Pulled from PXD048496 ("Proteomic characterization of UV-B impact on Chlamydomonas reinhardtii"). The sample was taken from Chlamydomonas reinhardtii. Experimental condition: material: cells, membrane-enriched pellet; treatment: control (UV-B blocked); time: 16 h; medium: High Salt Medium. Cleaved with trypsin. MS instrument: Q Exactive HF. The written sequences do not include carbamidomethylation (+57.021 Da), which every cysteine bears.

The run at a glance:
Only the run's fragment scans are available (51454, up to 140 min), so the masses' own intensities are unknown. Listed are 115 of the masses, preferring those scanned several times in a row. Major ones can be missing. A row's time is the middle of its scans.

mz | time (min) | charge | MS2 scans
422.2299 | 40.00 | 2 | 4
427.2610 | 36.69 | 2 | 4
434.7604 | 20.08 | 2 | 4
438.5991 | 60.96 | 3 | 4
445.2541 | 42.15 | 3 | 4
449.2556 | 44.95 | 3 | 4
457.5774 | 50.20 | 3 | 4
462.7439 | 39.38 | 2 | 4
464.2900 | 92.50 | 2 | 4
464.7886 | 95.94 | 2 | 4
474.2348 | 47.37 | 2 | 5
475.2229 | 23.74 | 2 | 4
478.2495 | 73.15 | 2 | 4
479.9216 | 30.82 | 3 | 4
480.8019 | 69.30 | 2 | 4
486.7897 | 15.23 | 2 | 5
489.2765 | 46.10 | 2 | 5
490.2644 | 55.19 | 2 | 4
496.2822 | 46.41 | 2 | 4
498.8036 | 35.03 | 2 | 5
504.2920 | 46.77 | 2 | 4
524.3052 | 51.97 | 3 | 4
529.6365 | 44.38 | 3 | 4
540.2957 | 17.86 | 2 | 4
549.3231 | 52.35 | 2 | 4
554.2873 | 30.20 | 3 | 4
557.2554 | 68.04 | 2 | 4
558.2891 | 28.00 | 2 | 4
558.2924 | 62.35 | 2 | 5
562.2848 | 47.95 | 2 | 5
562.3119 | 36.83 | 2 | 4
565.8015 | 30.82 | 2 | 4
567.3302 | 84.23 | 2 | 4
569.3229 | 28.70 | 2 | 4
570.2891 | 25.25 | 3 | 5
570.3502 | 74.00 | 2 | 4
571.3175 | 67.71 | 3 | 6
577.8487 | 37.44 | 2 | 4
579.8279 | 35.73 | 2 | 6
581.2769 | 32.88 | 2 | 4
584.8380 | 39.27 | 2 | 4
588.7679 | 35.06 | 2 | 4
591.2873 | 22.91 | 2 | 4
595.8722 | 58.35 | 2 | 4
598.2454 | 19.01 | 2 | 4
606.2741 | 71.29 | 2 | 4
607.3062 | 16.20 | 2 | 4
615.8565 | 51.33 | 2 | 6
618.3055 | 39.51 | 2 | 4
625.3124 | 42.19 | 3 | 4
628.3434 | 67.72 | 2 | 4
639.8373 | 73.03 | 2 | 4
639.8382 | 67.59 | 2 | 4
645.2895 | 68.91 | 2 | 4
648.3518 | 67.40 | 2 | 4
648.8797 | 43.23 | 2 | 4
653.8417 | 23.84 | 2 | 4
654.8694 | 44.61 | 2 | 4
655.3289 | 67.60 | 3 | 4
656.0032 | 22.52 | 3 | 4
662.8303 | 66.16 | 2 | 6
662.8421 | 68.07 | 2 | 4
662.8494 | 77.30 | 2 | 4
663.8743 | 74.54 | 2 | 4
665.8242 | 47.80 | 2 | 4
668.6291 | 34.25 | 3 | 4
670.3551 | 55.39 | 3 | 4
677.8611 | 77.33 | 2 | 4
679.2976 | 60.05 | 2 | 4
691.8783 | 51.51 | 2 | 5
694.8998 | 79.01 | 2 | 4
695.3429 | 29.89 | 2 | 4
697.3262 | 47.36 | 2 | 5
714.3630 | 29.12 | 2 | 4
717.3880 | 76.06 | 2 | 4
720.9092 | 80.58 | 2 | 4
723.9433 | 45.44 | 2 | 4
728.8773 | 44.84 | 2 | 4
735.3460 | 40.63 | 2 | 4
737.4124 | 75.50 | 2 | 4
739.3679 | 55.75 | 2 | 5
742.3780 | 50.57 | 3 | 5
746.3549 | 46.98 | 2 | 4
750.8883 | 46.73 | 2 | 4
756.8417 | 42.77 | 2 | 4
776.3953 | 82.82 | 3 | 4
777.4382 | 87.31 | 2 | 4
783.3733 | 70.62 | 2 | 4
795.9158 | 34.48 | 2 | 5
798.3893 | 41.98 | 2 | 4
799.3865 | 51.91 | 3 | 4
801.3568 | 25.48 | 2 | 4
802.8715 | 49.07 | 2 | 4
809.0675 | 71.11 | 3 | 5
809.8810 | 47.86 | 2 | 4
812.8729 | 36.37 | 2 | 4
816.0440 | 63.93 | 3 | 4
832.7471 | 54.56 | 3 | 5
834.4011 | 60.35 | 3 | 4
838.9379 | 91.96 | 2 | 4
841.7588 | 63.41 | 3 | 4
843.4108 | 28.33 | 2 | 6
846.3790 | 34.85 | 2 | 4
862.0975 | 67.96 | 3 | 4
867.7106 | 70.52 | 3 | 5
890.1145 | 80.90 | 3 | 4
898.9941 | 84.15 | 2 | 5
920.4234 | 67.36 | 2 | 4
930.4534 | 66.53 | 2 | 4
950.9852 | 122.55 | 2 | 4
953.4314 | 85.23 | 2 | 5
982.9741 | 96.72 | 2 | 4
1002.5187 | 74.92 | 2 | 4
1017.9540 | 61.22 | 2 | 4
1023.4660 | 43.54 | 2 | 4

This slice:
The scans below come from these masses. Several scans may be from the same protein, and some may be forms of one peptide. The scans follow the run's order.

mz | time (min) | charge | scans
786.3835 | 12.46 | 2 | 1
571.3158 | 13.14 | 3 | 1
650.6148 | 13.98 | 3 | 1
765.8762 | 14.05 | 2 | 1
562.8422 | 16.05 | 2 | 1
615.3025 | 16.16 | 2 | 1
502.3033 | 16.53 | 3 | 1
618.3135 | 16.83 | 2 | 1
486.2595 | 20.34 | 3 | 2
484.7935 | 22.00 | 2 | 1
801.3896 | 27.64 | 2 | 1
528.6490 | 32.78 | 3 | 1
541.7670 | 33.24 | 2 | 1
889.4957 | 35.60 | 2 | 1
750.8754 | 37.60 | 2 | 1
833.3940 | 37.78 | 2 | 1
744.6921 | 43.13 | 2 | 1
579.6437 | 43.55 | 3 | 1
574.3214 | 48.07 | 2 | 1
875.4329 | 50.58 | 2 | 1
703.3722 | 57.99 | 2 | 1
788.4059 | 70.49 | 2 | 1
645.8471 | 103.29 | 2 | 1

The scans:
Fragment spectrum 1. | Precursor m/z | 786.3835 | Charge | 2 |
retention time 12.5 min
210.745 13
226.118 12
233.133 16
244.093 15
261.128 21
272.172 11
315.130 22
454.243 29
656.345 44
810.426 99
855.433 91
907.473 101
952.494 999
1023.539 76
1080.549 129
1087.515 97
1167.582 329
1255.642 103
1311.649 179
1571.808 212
Interpreted peaks: 272.172 y2 +PR | 656.345 y8 | 855.433 y11 +GAA | 952.494 y12 +P | 1023.539 y13 +A | 1080.549 y14 +G | 1167.582 y15 +S | 1311.649 y17 +GS | 261.128 b2 +M(+15.99)L | 454.243 y5-NH3 | 233.133 a2 | 226.118 int(GAP)
Best match: M(+15.99)LGSSGAPGAAAGGGAAPR - fairly confident, 90%
Source protein: GYF domain-containing protein (CHLRE_09g396326v5, A0A2K3DEK7)

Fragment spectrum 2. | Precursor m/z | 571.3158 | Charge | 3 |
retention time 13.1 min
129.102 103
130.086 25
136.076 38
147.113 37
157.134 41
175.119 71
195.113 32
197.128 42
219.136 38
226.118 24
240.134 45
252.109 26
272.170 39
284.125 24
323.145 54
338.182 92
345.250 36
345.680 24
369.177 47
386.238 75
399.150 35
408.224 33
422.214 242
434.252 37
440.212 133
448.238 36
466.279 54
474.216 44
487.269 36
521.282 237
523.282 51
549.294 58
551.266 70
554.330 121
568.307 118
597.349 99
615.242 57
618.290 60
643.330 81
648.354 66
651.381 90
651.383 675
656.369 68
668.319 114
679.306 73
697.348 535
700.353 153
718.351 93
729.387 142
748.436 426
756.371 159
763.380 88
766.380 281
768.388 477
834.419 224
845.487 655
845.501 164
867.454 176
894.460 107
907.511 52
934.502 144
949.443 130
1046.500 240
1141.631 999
Interpreted peaks: 147.113 y1 +K | 386.238 y4 +PAA | 554.330 y6 +PA | 651.383 y7 +P | 748.436 y8 +P | 845.487 y9 +P | 568.307 b6 | 697.348 b7 +E | 768.388 b8 +A | 867.454 b9 +V | 129.102 y1-H2O | 130.086 y1-NH3 | 240.134 b2-H2O | 408.224 b4-H2O | 369.177 int(EAPA) | 440.212 int(PAAEA)
Best match: KEAPAAEAVPPPPAPAAK - confident, 99%
Source protein: GYF domain-containing protein (CHLRE_09g396326v5, A0A2K3DEK7)
Probable second peptide in the scan: NHAVVM(+15.99)PDADVDSTVK (3+), giving 252.109 b2 | 323.145 b3 | 422.214 b4 | 521.282 b5 | 648.354 y6 | 668.319 b6 | 763.380 y7 | 834.419 y8 | 949.443 y9 | 1046.500 y10

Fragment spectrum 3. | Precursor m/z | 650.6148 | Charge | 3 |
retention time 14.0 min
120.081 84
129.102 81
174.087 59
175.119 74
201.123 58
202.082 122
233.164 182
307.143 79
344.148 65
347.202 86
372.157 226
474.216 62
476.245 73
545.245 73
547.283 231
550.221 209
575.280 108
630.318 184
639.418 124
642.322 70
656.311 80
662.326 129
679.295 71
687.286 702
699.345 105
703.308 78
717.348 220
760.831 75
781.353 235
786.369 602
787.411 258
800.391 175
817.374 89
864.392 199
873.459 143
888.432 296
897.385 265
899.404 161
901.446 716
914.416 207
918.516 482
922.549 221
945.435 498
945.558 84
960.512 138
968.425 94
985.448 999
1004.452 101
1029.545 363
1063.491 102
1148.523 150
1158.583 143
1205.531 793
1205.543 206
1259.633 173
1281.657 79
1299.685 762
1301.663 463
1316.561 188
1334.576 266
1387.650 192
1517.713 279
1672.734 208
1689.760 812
Interpreted peaks: 307.143 y2 +CK | 550.221 y4 +NE | 687.286 y5 +H | 344.148 y5²⁺ | 786.369 y6 +V | 914.416 y7 +Q | 985.448 y8 +A | 1148.523 y9 +Y | 1205.531 y10 +G | 1334.576 y11 +E | 703.308 y12²⁺ +A | 760.831 y13²⁺ +D | 817.374 y14²⁺ +L | 545.245 y14³⁺ | 202.082 b2 +NS | 129.102 y1-H2O | 897.385 y7-NH3 | 968.425 y8-NH3 | 1316.561 y11-H2O | 174.087 a2
Best match: NSDLDAEGYAQVHNECK - confident, 99%
Source protein: Lysine--tRNA ligase (CHLRE_03g160500v5, A8J7C8)

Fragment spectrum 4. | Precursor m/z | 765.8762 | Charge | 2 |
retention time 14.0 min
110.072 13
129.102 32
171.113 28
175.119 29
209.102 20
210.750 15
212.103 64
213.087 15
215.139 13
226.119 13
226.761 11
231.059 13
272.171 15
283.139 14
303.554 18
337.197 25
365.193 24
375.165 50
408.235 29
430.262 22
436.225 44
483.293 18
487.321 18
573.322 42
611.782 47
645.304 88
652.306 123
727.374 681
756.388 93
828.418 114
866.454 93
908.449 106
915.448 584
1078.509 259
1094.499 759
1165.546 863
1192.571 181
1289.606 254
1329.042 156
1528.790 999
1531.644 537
Interpreted peaks: 175.119 y1 +R | 272.171 y2 +P | 727.374 y7 | 828.418 y8 +T | 915.448 y9 +S | 1078.509 y10 +Y | 1192.571 y11 +N | 1289.606 y12 +P | 645.304 y12²⁺ | 171.113 b2 +VA | 436.225 b5-NH3 | 283.139 int(APN) | 375.165 int(PNY)
Best match: VAAPNYSTPGTEAPR - fairly confident, 90%
Source protein: Protein SGT1 homolog (CHLRE_12g513600v5, A0A2K3D3K8)

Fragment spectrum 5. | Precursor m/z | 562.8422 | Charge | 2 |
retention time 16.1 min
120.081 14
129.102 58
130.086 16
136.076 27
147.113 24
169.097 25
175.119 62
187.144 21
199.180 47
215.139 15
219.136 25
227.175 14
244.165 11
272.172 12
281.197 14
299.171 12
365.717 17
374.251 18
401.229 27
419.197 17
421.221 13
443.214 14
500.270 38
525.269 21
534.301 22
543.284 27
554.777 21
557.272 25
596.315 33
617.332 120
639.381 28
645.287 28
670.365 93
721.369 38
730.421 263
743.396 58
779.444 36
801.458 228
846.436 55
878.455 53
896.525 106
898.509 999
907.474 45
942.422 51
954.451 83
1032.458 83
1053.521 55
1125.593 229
Interpreted peaks: 175.119 y1 +R | 374.251 y3 +AK | 617.332 y5 +NE | 730.421 y6 +L | 365.717 y6²⁺ | 801.458 y7 +A | 401.229 y7²⁺ | 898.509 y8 +P | 227.175 b2 +LI | 199.180 a2 | 169.097 int(PA) | 299.171 int(ALN) | 525.269 int(PALNE)
Best match: LIPALNEAKR - confident, 99%
Source protein: Uncharacterized protein (CHLRE_16g695050v5, A0A2K3CS97)

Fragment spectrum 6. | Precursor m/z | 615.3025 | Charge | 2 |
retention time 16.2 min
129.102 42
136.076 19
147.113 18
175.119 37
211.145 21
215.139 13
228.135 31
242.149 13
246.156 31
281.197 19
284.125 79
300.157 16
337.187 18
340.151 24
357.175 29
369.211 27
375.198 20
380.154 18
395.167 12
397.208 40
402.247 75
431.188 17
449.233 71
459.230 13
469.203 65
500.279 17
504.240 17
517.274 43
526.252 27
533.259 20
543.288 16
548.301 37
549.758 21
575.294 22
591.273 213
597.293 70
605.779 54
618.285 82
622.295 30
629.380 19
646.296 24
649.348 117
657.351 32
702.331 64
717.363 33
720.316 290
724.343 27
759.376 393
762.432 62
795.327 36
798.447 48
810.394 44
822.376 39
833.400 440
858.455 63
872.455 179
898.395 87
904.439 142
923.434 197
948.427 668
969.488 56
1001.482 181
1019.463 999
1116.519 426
Interpreted peaks: 175.119 y1 +R | 246.156 y2 +A | 375.198 y3 +E | 504.240 y4 +E | 591.273 y5 +S | 720.316 y6 +E | 833.400 y7 +L | 948.427 y8 +D | 1019.463 y9 +A | 1116.519 y10 +P | 211.145 b2 +LP | 397.208 b4 +AD | 549.758 y10-H2O²⁺ | 369.211 a4 | 284.125 int(PAD) | 300.157 int(ADL) | 526.252 int(PADLE)
Best match: LPADLESEEAR - confident, 99%
Source protein: Lysine--tRNA ligase (CHLRE_03g160500v5, A8J7C8)

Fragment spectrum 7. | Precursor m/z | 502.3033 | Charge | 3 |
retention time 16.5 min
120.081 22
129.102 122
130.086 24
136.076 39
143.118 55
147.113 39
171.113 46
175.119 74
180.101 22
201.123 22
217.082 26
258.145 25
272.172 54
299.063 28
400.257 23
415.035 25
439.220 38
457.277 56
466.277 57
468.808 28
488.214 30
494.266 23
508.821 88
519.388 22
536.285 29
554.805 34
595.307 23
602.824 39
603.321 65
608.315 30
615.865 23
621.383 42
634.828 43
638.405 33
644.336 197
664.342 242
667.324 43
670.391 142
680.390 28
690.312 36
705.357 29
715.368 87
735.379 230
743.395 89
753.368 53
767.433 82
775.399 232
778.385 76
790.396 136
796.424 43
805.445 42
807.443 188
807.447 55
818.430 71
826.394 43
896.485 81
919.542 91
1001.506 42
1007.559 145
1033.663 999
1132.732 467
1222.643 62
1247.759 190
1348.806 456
Interpreted peaks: 175.119 y1 +R | 638.405 y5 | 468.808 y8²⁺ +GLK | 1033.663 y9 +P | 1132.732 y10 +V | 1247.759 y11 +D | 1348.806 y12 +T | 258.145 b3 +GVT | 621.383 y5-NH3 | 508.821 y9-NH3²⁺ | 615.865 y11-NH3²⁺ | 129.102 a2 | 201.123 int(VT) | 217.082 int(TD)
Best match: GVTDVPGLKPRPIR - confident, 99%
Source protein: Uncharacterized protein (CHLRE_16g695050v5, A0A2K3CS97)
Probable second peptide in the scan: VAINTSIHNVGPGVK (3+), giving 147.113 y1 | 171.113 b2 | 400.257 y4 | 457.277 y5 | 670.391 y7 | 807.447 y8 | 1007.559 y10

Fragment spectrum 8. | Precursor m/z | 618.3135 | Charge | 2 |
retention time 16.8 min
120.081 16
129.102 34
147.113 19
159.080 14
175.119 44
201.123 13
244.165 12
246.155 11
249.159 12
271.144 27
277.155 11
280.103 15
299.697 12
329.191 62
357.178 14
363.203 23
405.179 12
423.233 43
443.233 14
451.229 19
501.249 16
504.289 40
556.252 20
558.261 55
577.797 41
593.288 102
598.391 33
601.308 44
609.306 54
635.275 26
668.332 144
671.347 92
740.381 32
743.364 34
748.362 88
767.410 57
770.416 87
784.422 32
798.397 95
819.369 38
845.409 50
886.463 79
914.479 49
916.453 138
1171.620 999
Interpreted peaks: 175.119 y1 +R | 277.155 b5²⁺ | 668.332 b6 +D | 767.410 b7 +V | 914.479 b8 +F | 504.289 y4-CH4SO | 916.453 y8-CH4SO | 609.306 prec-H2O²⁺ | 120.081 immonium F
Best match: RVPEADVFM(+15.99)R - fairly confident, 90%
Source protein: Uncharacterized protein (CHLRE_06g295450v5, A8IPI7)

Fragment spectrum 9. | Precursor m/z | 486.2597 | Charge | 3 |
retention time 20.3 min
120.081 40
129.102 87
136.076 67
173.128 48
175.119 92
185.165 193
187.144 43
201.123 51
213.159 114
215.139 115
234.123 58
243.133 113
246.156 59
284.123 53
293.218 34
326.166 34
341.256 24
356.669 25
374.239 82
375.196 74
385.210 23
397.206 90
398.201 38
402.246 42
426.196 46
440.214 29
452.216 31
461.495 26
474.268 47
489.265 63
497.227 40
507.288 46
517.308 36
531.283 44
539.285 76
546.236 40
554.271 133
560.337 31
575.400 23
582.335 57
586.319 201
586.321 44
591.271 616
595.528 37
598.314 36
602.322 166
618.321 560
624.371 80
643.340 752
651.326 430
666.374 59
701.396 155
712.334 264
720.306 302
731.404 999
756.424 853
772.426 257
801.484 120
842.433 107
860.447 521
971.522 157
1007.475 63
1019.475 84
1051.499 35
Compared with scan 6, the neutral mass is about 227.17 Da heavier. Recurring here: scan 6's y1, y2, y3, y5, y6 and y9. Moved by the same mass: scan 6's b4 to 624.371 (b6 here).
Interpreted peaks: 175.119 y1 +R | 246.156 y2 +A | 375.196 y3 +E | 591.271 y5 +SE | 720.306 y6 +E | 1019.475 y9 +ADL | 341.256 b3 +VKL | 624.371 b6 +PAD
Best match: VKLPADLESEEAR - fairly confident, 90%
Source protein: Lysine--tRNA ligase (CHLRE_03g160500v5, A8J7C8)

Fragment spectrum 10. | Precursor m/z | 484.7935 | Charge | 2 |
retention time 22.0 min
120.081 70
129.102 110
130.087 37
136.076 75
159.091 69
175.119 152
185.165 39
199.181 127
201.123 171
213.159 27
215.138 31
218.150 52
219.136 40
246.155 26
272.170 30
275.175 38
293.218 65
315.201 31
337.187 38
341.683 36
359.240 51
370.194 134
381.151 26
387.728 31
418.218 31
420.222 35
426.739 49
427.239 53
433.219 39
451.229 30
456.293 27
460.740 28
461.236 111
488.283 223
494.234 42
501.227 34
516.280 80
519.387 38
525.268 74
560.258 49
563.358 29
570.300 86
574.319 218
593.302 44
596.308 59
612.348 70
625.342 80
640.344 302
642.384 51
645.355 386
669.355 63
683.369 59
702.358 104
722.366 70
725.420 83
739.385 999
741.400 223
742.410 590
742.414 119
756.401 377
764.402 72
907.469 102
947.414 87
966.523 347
Relative to scan 5, this peptide measures about 156.10 Da lighter. Moved by the same mass: that scan's y3 to 218.150 (y2 here), y5 to 461.236 (y4 here), y6 to 574.319 (y5 here), y7 to 645.355 (y6 here), y8 to 742.410 (y7 here).
Interpreted peaks: 218.150 y2 +AK | 461.236 y4 +NE | 574.319 y5 +L | 645.355 y6 +A | 742.410 y7 +P | 129.102 y1-H2O | 130.087 y1-NH3 | 201.123 y2-NH3 | 199.181 a2 | 525.268 int(PALNE)
Best match: LIPALNEAK - confident, 99%
Source protein: Uncharacterized protein (CHLRE_16g695050v5, A0A2K3CS97)
Probable second peptide in the scan: RIPSGELWGGSPAK (3+), giving 315.201 y3 | 516.280 y6 | 640.344 b6 | 702.358 y7

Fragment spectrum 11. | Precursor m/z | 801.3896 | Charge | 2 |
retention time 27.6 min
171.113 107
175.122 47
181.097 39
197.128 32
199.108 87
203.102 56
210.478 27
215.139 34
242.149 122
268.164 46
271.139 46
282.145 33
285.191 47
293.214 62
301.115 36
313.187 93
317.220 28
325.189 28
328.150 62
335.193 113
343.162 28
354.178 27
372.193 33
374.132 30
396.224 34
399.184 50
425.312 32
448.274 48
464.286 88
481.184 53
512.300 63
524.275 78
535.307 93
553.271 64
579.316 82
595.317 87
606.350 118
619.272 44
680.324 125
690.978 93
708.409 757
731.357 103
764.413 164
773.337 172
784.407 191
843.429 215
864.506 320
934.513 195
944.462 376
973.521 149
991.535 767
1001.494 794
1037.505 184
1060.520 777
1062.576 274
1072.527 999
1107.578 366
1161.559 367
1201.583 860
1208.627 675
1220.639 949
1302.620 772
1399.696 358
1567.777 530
Interpreted peaks: 317.220 y3 +AVK | 464.286 y4 +F | 579.316 y5 +D | 843.429 y7 +TY | 944.462 y8 +T | 1001.494 y9 +G | 1072.527 y10 +A | 1201.583 y11 +E | 1302.620 y12 +T | 1399.696 y13 +P | 203.102 b2 +TT | 282.145 b3-H2O | 328.150 int(PTE)
Best match: TTPTEAGTTYDFAVK - confident, 99%
Source protein: Pherophorin domain-containing protein (CHLRE_06g272250v5, A0A2K3DNE7)

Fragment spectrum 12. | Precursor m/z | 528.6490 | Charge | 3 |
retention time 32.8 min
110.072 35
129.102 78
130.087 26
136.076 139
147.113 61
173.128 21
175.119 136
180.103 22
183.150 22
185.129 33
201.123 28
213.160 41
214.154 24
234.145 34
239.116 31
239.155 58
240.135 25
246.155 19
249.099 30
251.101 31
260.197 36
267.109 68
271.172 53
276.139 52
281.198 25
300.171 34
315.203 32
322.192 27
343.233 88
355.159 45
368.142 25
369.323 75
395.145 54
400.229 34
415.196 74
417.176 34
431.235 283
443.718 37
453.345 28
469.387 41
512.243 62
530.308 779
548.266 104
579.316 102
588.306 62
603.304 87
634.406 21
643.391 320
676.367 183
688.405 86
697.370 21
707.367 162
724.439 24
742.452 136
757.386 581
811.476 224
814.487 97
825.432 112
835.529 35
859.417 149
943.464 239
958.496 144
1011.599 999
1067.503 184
Interpreted peaks: 175.119 y1 +R | 246.155 y2 +A | 431.235 y4 +NA | 530.308 y5 +V | 643.391 y6 +L | 322.192 y6²⁺ | 742.452 y7 +V | 1011.599 y10 +PTA | 185.129 b2 +LA | 300.171 y3-NH3
Best match: LALM(+15.99)KPTAVLVNAAR - confident, 99%
Source protein: Uncharacterized protein (CHLRE_06g295450v5, A8IPI7)

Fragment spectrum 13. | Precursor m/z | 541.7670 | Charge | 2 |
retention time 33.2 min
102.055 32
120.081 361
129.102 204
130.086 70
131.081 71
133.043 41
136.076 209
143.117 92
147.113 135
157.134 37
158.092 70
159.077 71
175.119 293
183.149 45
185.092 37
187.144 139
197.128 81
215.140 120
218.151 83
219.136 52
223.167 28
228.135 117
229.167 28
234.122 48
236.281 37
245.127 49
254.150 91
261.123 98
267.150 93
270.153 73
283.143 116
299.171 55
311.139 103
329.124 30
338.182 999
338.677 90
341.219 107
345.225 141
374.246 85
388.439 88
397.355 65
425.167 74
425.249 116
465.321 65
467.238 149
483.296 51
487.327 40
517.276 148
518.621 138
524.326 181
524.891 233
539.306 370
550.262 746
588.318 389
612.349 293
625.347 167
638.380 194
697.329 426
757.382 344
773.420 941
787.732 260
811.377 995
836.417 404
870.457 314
Interpreted peaks: 175.119 y1 +R | 338.182 y2 +Y | 550.262 y4 +PD | 697.329 y5 +F | 811.377 y6 +N | 159.077 b2 +SA | 158.092 y1-NH3 | 254.150 b3-H2O | 131.081 a2 | 299.171 int(ALN) | 120.081 immonium F | 136.076 immonium Y
Best match: SALNFPDYR - confident, 99%
Source protein: 3-ketoacyl-CoA synthase (CHLRE_17g722150v5, A0A2K3CQF4)

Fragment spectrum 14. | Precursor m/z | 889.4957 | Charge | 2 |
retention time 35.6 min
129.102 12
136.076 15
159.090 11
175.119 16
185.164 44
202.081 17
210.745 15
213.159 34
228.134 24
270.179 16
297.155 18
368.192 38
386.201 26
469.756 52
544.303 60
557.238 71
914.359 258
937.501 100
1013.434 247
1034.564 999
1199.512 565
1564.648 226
Interpreted peaks: 544.303 y6 | 937.501 y10 | 1034.564 y11 +P | 213.159 b2 +VL | 270.179 b3 +G | 129.102 y1-H2O | 185.164 a2 | 297.155 int(PAQ) | 136.076 immonium Y
Best match: VLGYTPLPPPAQPGTAAK - fairly confident, 90%
Source protein: GYF domain-containing protein (CHLRE_09g396326v5, A0A2K3DEK7)
Probable second peptide in the scan: VLNSYWVNQDSCYK (2+), giving 557.238 y4 | 914.359 y7 | 1013.434 y8 | 1199.512 y9

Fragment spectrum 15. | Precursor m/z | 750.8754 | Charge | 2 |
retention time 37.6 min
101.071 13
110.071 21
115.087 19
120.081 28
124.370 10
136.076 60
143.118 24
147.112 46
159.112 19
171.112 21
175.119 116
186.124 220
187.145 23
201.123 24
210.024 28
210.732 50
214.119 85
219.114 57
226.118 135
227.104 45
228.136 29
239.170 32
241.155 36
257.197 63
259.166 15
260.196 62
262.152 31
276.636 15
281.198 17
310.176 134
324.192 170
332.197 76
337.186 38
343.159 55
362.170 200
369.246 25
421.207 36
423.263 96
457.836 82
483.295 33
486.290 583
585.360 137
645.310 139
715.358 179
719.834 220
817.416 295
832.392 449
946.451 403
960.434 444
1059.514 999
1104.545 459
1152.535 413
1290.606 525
Interpreted peaks: 175.119 y1 +R | 832.392 y6 | 1059.514 y8 +VQ | 214.119 b2 +NV | 343.159 b3 +E | 186.124 a2 | 101.071 immonium Q
Best match: NVEVVQVQWEDR - fairly confident, 90%
Source protein: Pherophorin domain-containing protein (CHLRE_06g272250v5, A0A2K3DNE7)

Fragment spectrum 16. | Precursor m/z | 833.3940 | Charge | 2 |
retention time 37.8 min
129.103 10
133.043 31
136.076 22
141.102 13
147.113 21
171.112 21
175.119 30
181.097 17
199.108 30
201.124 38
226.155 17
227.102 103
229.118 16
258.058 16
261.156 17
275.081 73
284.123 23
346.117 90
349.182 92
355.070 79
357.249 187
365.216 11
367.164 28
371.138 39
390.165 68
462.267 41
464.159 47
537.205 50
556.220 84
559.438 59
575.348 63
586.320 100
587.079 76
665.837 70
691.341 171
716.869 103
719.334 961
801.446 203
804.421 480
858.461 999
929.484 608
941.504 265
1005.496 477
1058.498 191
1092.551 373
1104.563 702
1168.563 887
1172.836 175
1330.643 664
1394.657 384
Interpreted peaks: 147.113 y1 +K | 357.249 y3 +PL | 586.320 y5 +ND | 929.484 y8 +TEL | 1092.551 y9 +Y | 719.334 y12²⁺ +CNA | 229.118 b2 +EV | 129.103 y1-H2O | 371.138 b3-H2O | 556.220 b5-H2O | 201.124 a2 | 346.117 int(CNA) | 133.043 immonium C(cam) | 136.076 immonium Y
Best match: EVCNAYTELNDPLK - fairly confident, 90%
Source protein: Lysine--tRNA ligase (CHLRE_03g160500v5, A8J7C8)
Probable second peptide in the scan: IGTPEYM(+15.99)GPELISSR (2+), giving 171.112 b2 | 175.119 y1 | 349.182 y3 | 462.267 y4 | 575.348 y5 | 801.446 y7 | 858.461 y8 | 1005.496 y9 | 1168.563 y10 | 1394.657 y12

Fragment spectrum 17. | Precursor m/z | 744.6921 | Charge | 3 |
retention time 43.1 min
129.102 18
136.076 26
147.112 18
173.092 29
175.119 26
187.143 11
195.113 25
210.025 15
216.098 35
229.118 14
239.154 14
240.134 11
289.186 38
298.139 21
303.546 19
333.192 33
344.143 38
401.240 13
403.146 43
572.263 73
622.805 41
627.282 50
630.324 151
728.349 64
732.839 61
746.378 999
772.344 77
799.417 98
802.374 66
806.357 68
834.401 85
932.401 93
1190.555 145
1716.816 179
Interpreted peaks: 147.112 y1 +K | 333.192 y2 +W | 630.324 y5 +PAE | 1190.555 y10 | 802.374 y14²⁺ | 173.092 b2 +TA | 403.146 b4 +DD | 129.102 y1-H2O | 728.349 b14-H2O²⁺ | 298.139 int(EPA) | 344.143 int(DDI)
Best match: TADDILEANVDKSTEPAEWK - fairly confident, 90%
Source protein: Protein translocase subunit SecA (CHLRE_12g517900v5, A0A2K3D3X9)

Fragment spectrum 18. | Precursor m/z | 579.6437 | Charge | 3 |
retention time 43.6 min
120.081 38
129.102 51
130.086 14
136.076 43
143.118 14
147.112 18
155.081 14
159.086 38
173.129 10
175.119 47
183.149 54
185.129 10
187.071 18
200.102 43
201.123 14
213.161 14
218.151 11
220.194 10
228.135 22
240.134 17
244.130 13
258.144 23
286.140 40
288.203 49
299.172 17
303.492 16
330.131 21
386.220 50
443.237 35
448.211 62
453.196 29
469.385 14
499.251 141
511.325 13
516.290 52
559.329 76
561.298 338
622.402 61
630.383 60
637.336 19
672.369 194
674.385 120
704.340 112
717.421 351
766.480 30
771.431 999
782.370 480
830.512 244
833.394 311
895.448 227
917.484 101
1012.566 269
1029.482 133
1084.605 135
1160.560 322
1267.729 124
Interpreted peaks: 175.119 y1 +R | 448.211 y4 +EGS | 561.298 y5 +L | 674.385 y6 +L | 771.431 y7 +P | 386.220 y7²⁺ | 1012.566 y10 +GLA | 499.251 b5 | 782.370 b8 +PEG | 895.448 b9 +L | 185.129 int(LA) | 187.071 int(EG)
Best match: KASPDPEGLAPLLEGSR - confident, 99%
Source protein: Uncharacterized protein (CHLRE_16g695050v5, A0A2K3CS97)

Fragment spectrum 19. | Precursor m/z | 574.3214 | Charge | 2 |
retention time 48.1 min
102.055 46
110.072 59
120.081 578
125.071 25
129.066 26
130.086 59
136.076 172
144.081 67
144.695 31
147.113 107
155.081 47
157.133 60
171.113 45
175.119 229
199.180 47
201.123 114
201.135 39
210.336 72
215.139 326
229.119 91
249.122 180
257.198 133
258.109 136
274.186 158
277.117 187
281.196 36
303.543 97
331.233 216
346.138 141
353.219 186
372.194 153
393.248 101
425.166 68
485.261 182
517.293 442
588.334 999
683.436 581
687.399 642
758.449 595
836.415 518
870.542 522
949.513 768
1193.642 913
Interpreted peaks: 147.113 y1 +K | 331.233 y3 +AL | 517.293 y5 +GE | 588.334 y6 +A | 687.399 y7 +V | 758.449 y8 +A | 130.086 y1-NH3 | 372.194 b3-H2O | 102.055 a1 | 215.139 a2 | 129.066 int(AG) | 171.113 int(AV) | 258.109 int(AGE) | 120.081 immonium F
Best match: ELFAVAGEALK - confident, 98%
Source protein: 3-ketoacyl-CoA synthase (CHLRE_17g722150v5, A0A2K3CQF4)

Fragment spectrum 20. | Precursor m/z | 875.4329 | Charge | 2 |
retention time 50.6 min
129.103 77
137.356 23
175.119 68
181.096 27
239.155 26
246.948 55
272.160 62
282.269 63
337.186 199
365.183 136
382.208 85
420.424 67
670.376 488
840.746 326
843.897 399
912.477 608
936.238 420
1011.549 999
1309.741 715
Interpreted peaks: 175.119 y1 +R | 670.376 y6 | 912.477 y8 +LE | 1011.549 y9 +V | 365.183 b4 | 181.096 a2 | 337.186 a4 | 272.160 int(ASI)
Best match: (-17.03)-QPGVCDVVLEHASISR - fairly confident, 90%
Source protein: protein-tyrosine-phosphatase (CHLRE_07g316600v5, A0A2K3DIQ6)

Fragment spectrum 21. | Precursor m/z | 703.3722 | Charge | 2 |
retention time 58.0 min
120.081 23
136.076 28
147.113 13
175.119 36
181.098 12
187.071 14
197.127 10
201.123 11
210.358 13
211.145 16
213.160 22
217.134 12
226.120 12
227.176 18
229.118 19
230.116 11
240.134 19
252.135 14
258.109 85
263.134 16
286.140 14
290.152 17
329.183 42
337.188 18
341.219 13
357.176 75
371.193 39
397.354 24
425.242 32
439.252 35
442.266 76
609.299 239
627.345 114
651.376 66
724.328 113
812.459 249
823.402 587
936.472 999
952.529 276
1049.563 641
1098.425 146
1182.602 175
Interpreted peaks: 175.119 y1 +R | 609.299 y5 | 724.328 y6 +D | 823.402 y7 +V | 936.472 y8 +I | 1049.563 y9 +I | 258.109 b3 +AGE | 357.176 b4 +V | 230.116 a3 | 329.183 a4 | 187.071 int(GE) | 201.123 int(EV-CO) | 213.160 int(VI) | 227.176 int(II) | 229.118 int(EV) | 286.140 int(GEV) | 120.081 immonium F
Best match: AGEVIIVDEFTGR - confident, 99%
Source protein: Protein translocase subunit SecA (CHLRE_12g517900v5, A0A2K3D3X9)

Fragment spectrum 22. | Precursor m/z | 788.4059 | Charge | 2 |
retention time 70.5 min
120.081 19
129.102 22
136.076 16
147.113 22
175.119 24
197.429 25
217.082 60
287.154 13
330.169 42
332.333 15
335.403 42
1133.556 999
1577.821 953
Interpreted peaks: 175.119 y1 +R | 1133.556 y10 | 217.082 b2 +SE | 330.169 b3 +I
Best match: SEILSAMLQEEGIR - fairly confident, 90%
Source protein: Protein translocase subunit SecA (CHLRE_12g517900v5, A0A2K3D3X9)

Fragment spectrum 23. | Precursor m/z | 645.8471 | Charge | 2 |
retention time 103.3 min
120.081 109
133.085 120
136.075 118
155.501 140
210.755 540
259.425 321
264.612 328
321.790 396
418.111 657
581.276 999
Interpreted peaks: 581.276 y5 | 120.081 immonium F
Best match: LLPSEAVAFGMR - doubtful, 30%
Source protein: Uncharacterized protein (CHLRE_05g244000v5, A0A2K3DS97), if the peptide is right

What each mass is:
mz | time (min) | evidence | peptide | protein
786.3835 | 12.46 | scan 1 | M(+15.99)LGSSGAPGAAAGGGAAPR | GYF domain-containing protein (A0A2K3DEK7)
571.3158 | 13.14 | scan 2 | KEAPAAEAVPPPPAPAAK | GYF domain-containing protein (A0A2K3DEK7)
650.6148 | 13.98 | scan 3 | NSDLDAEGYAQVHNECK | Lysine--tRNA ligase (A8J7C8)
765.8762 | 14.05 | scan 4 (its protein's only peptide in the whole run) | VAAPNYSTPGTEAPR | Protein SGT1 homolog (A0A2K3D3K8) (rests on one peptide)
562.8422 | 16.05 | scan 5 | LIPALNEAKR | Uncharacterized protein (A0A2K3CS97)
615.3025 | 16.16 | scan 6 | LPADLESEEAR | Lysine--tRNA ligase (A8J7C8)
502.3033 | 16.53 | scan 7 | GVTDVPGLKPRPIR | Uncharacterized protein (A0A2K3CS97)
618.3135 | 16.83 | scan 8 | RVPEADVFM(+15.99)R | Uncharacterized protein (A8IPI7)
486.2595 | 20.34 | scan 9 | VKLPADLESEEAR | Lysine--tRNA ligase (A8J7C8)
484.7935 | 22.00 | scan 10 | LIPALNEAK | Uncharacterized protein (A0A2K3CS97)
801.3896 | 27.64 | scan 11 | TTPTEAGTTYDFAVK | Pherophorin domain-containing protein (A0A2K3DNE7)
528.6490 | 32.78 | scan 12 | LALM(+15.99)KPTAVLVNAAR | Uncharacterized protein (A8IPI7)
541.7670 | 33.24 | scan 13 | SALNFPDYR | 3-ketoacyl-CoA synthase (A0A2K3CQF4)
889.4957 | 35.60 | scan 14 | VLGYTPLPPPAQPGTAAK | GYF domain-containing protein (A0A2K3DEK7)
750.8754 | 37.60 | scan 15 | NVEVVQVQWEDR | Pherophorin domain-containing protein (A0A2K3DNE7)
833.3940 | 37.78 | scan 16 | EVCNAYTELNDPLK | Lysine--tRNA ligase (A8J7C8)
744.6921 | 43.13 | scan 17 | TADDILEANVDKSTEPAEWK | Protein translocase subunit SecA (A0A2K3D3X9)
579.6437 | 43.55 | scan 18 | KASPDPEGLAPLLEGSR | Uncharacterized protein (A0A2K3CS97)
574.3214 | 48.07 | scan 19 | ELFAVAGEALK | 3-ketoacyl-CoA synthase (A0A2K3CQF4)
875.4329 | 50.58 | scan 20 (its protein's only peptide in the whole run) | (-17.03)-QPGVCDVVLEHASISR | protein-tyrosine-phosphatase (A0A2K3DIQ6) (rests on one peptide)
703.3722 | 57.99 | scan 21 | AGEVIIVDEFTGR | Protein translocase subunit SecA (A0A2K3D3X9)
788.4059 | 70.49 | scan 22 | SEILSAMLQEEGIR | Protein translocase subunit SecA (A0A2K3D3X9)
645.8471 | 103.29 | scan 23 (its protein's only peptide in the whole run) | LLPSEAVAFGMR (only a guess) | Uncharacterized protein (A0A2K3DS97), if the peptide is right (rests on one peptide)

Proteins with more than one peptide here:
- Scans 1, 2 and 14: 3 peptides of GYF domain-containing protein (CHLRE_09g396326v5, A0A2K3DEK7). These scans cover residues 490-507, 976-994 and 1091-1108 of its 1173 residues.
- Scans 3, 6, 9 and 16: 4 peptides of Lysine--tRNA ligase (CHLRE_03g160500v5, A8J7C8). These scans cover residues 169-185, 414-426 and 500-513 of its 591 residues.
- Scans 5, 7, 10 and 18: 4 peptides of Uncharacterized protein (CHLRE_16g695050v5, A0A2K3CS97). These scans cover residues 298-311, 570-579 and 597-613 of its 734 residues.
- Scans 8 and 12: 2 peptides of Uncharacterized protein (CHLRE_06g295450v5, A8IPI7). These scans cover residues 169-178 and 291-305 of its 418 residues.
- Scans 11 and 15: 2 peptides of Pherophorin domain-containing protein (CHLRE_06g272250v5, A0A2K3DNE7). These scans cover residues 436-450 and 482-493 of its 758 residues.
- Scans 13 and 19: 2 peptides of 3-ketoacyl-CoA synthase (CHLRE_17g722150v5, A0A2K3CQF4). These scans cover residues 25-33 and 361-371 of its 532 residues.
- Scans 17, 21 and 22: 3 peptides of Protein translocase subunit SecA (CHLRE_12g517900v5, A0A2K3D3X9). These scans cover residues 379-391, 511-524 and 827-846 of its 1029 residues.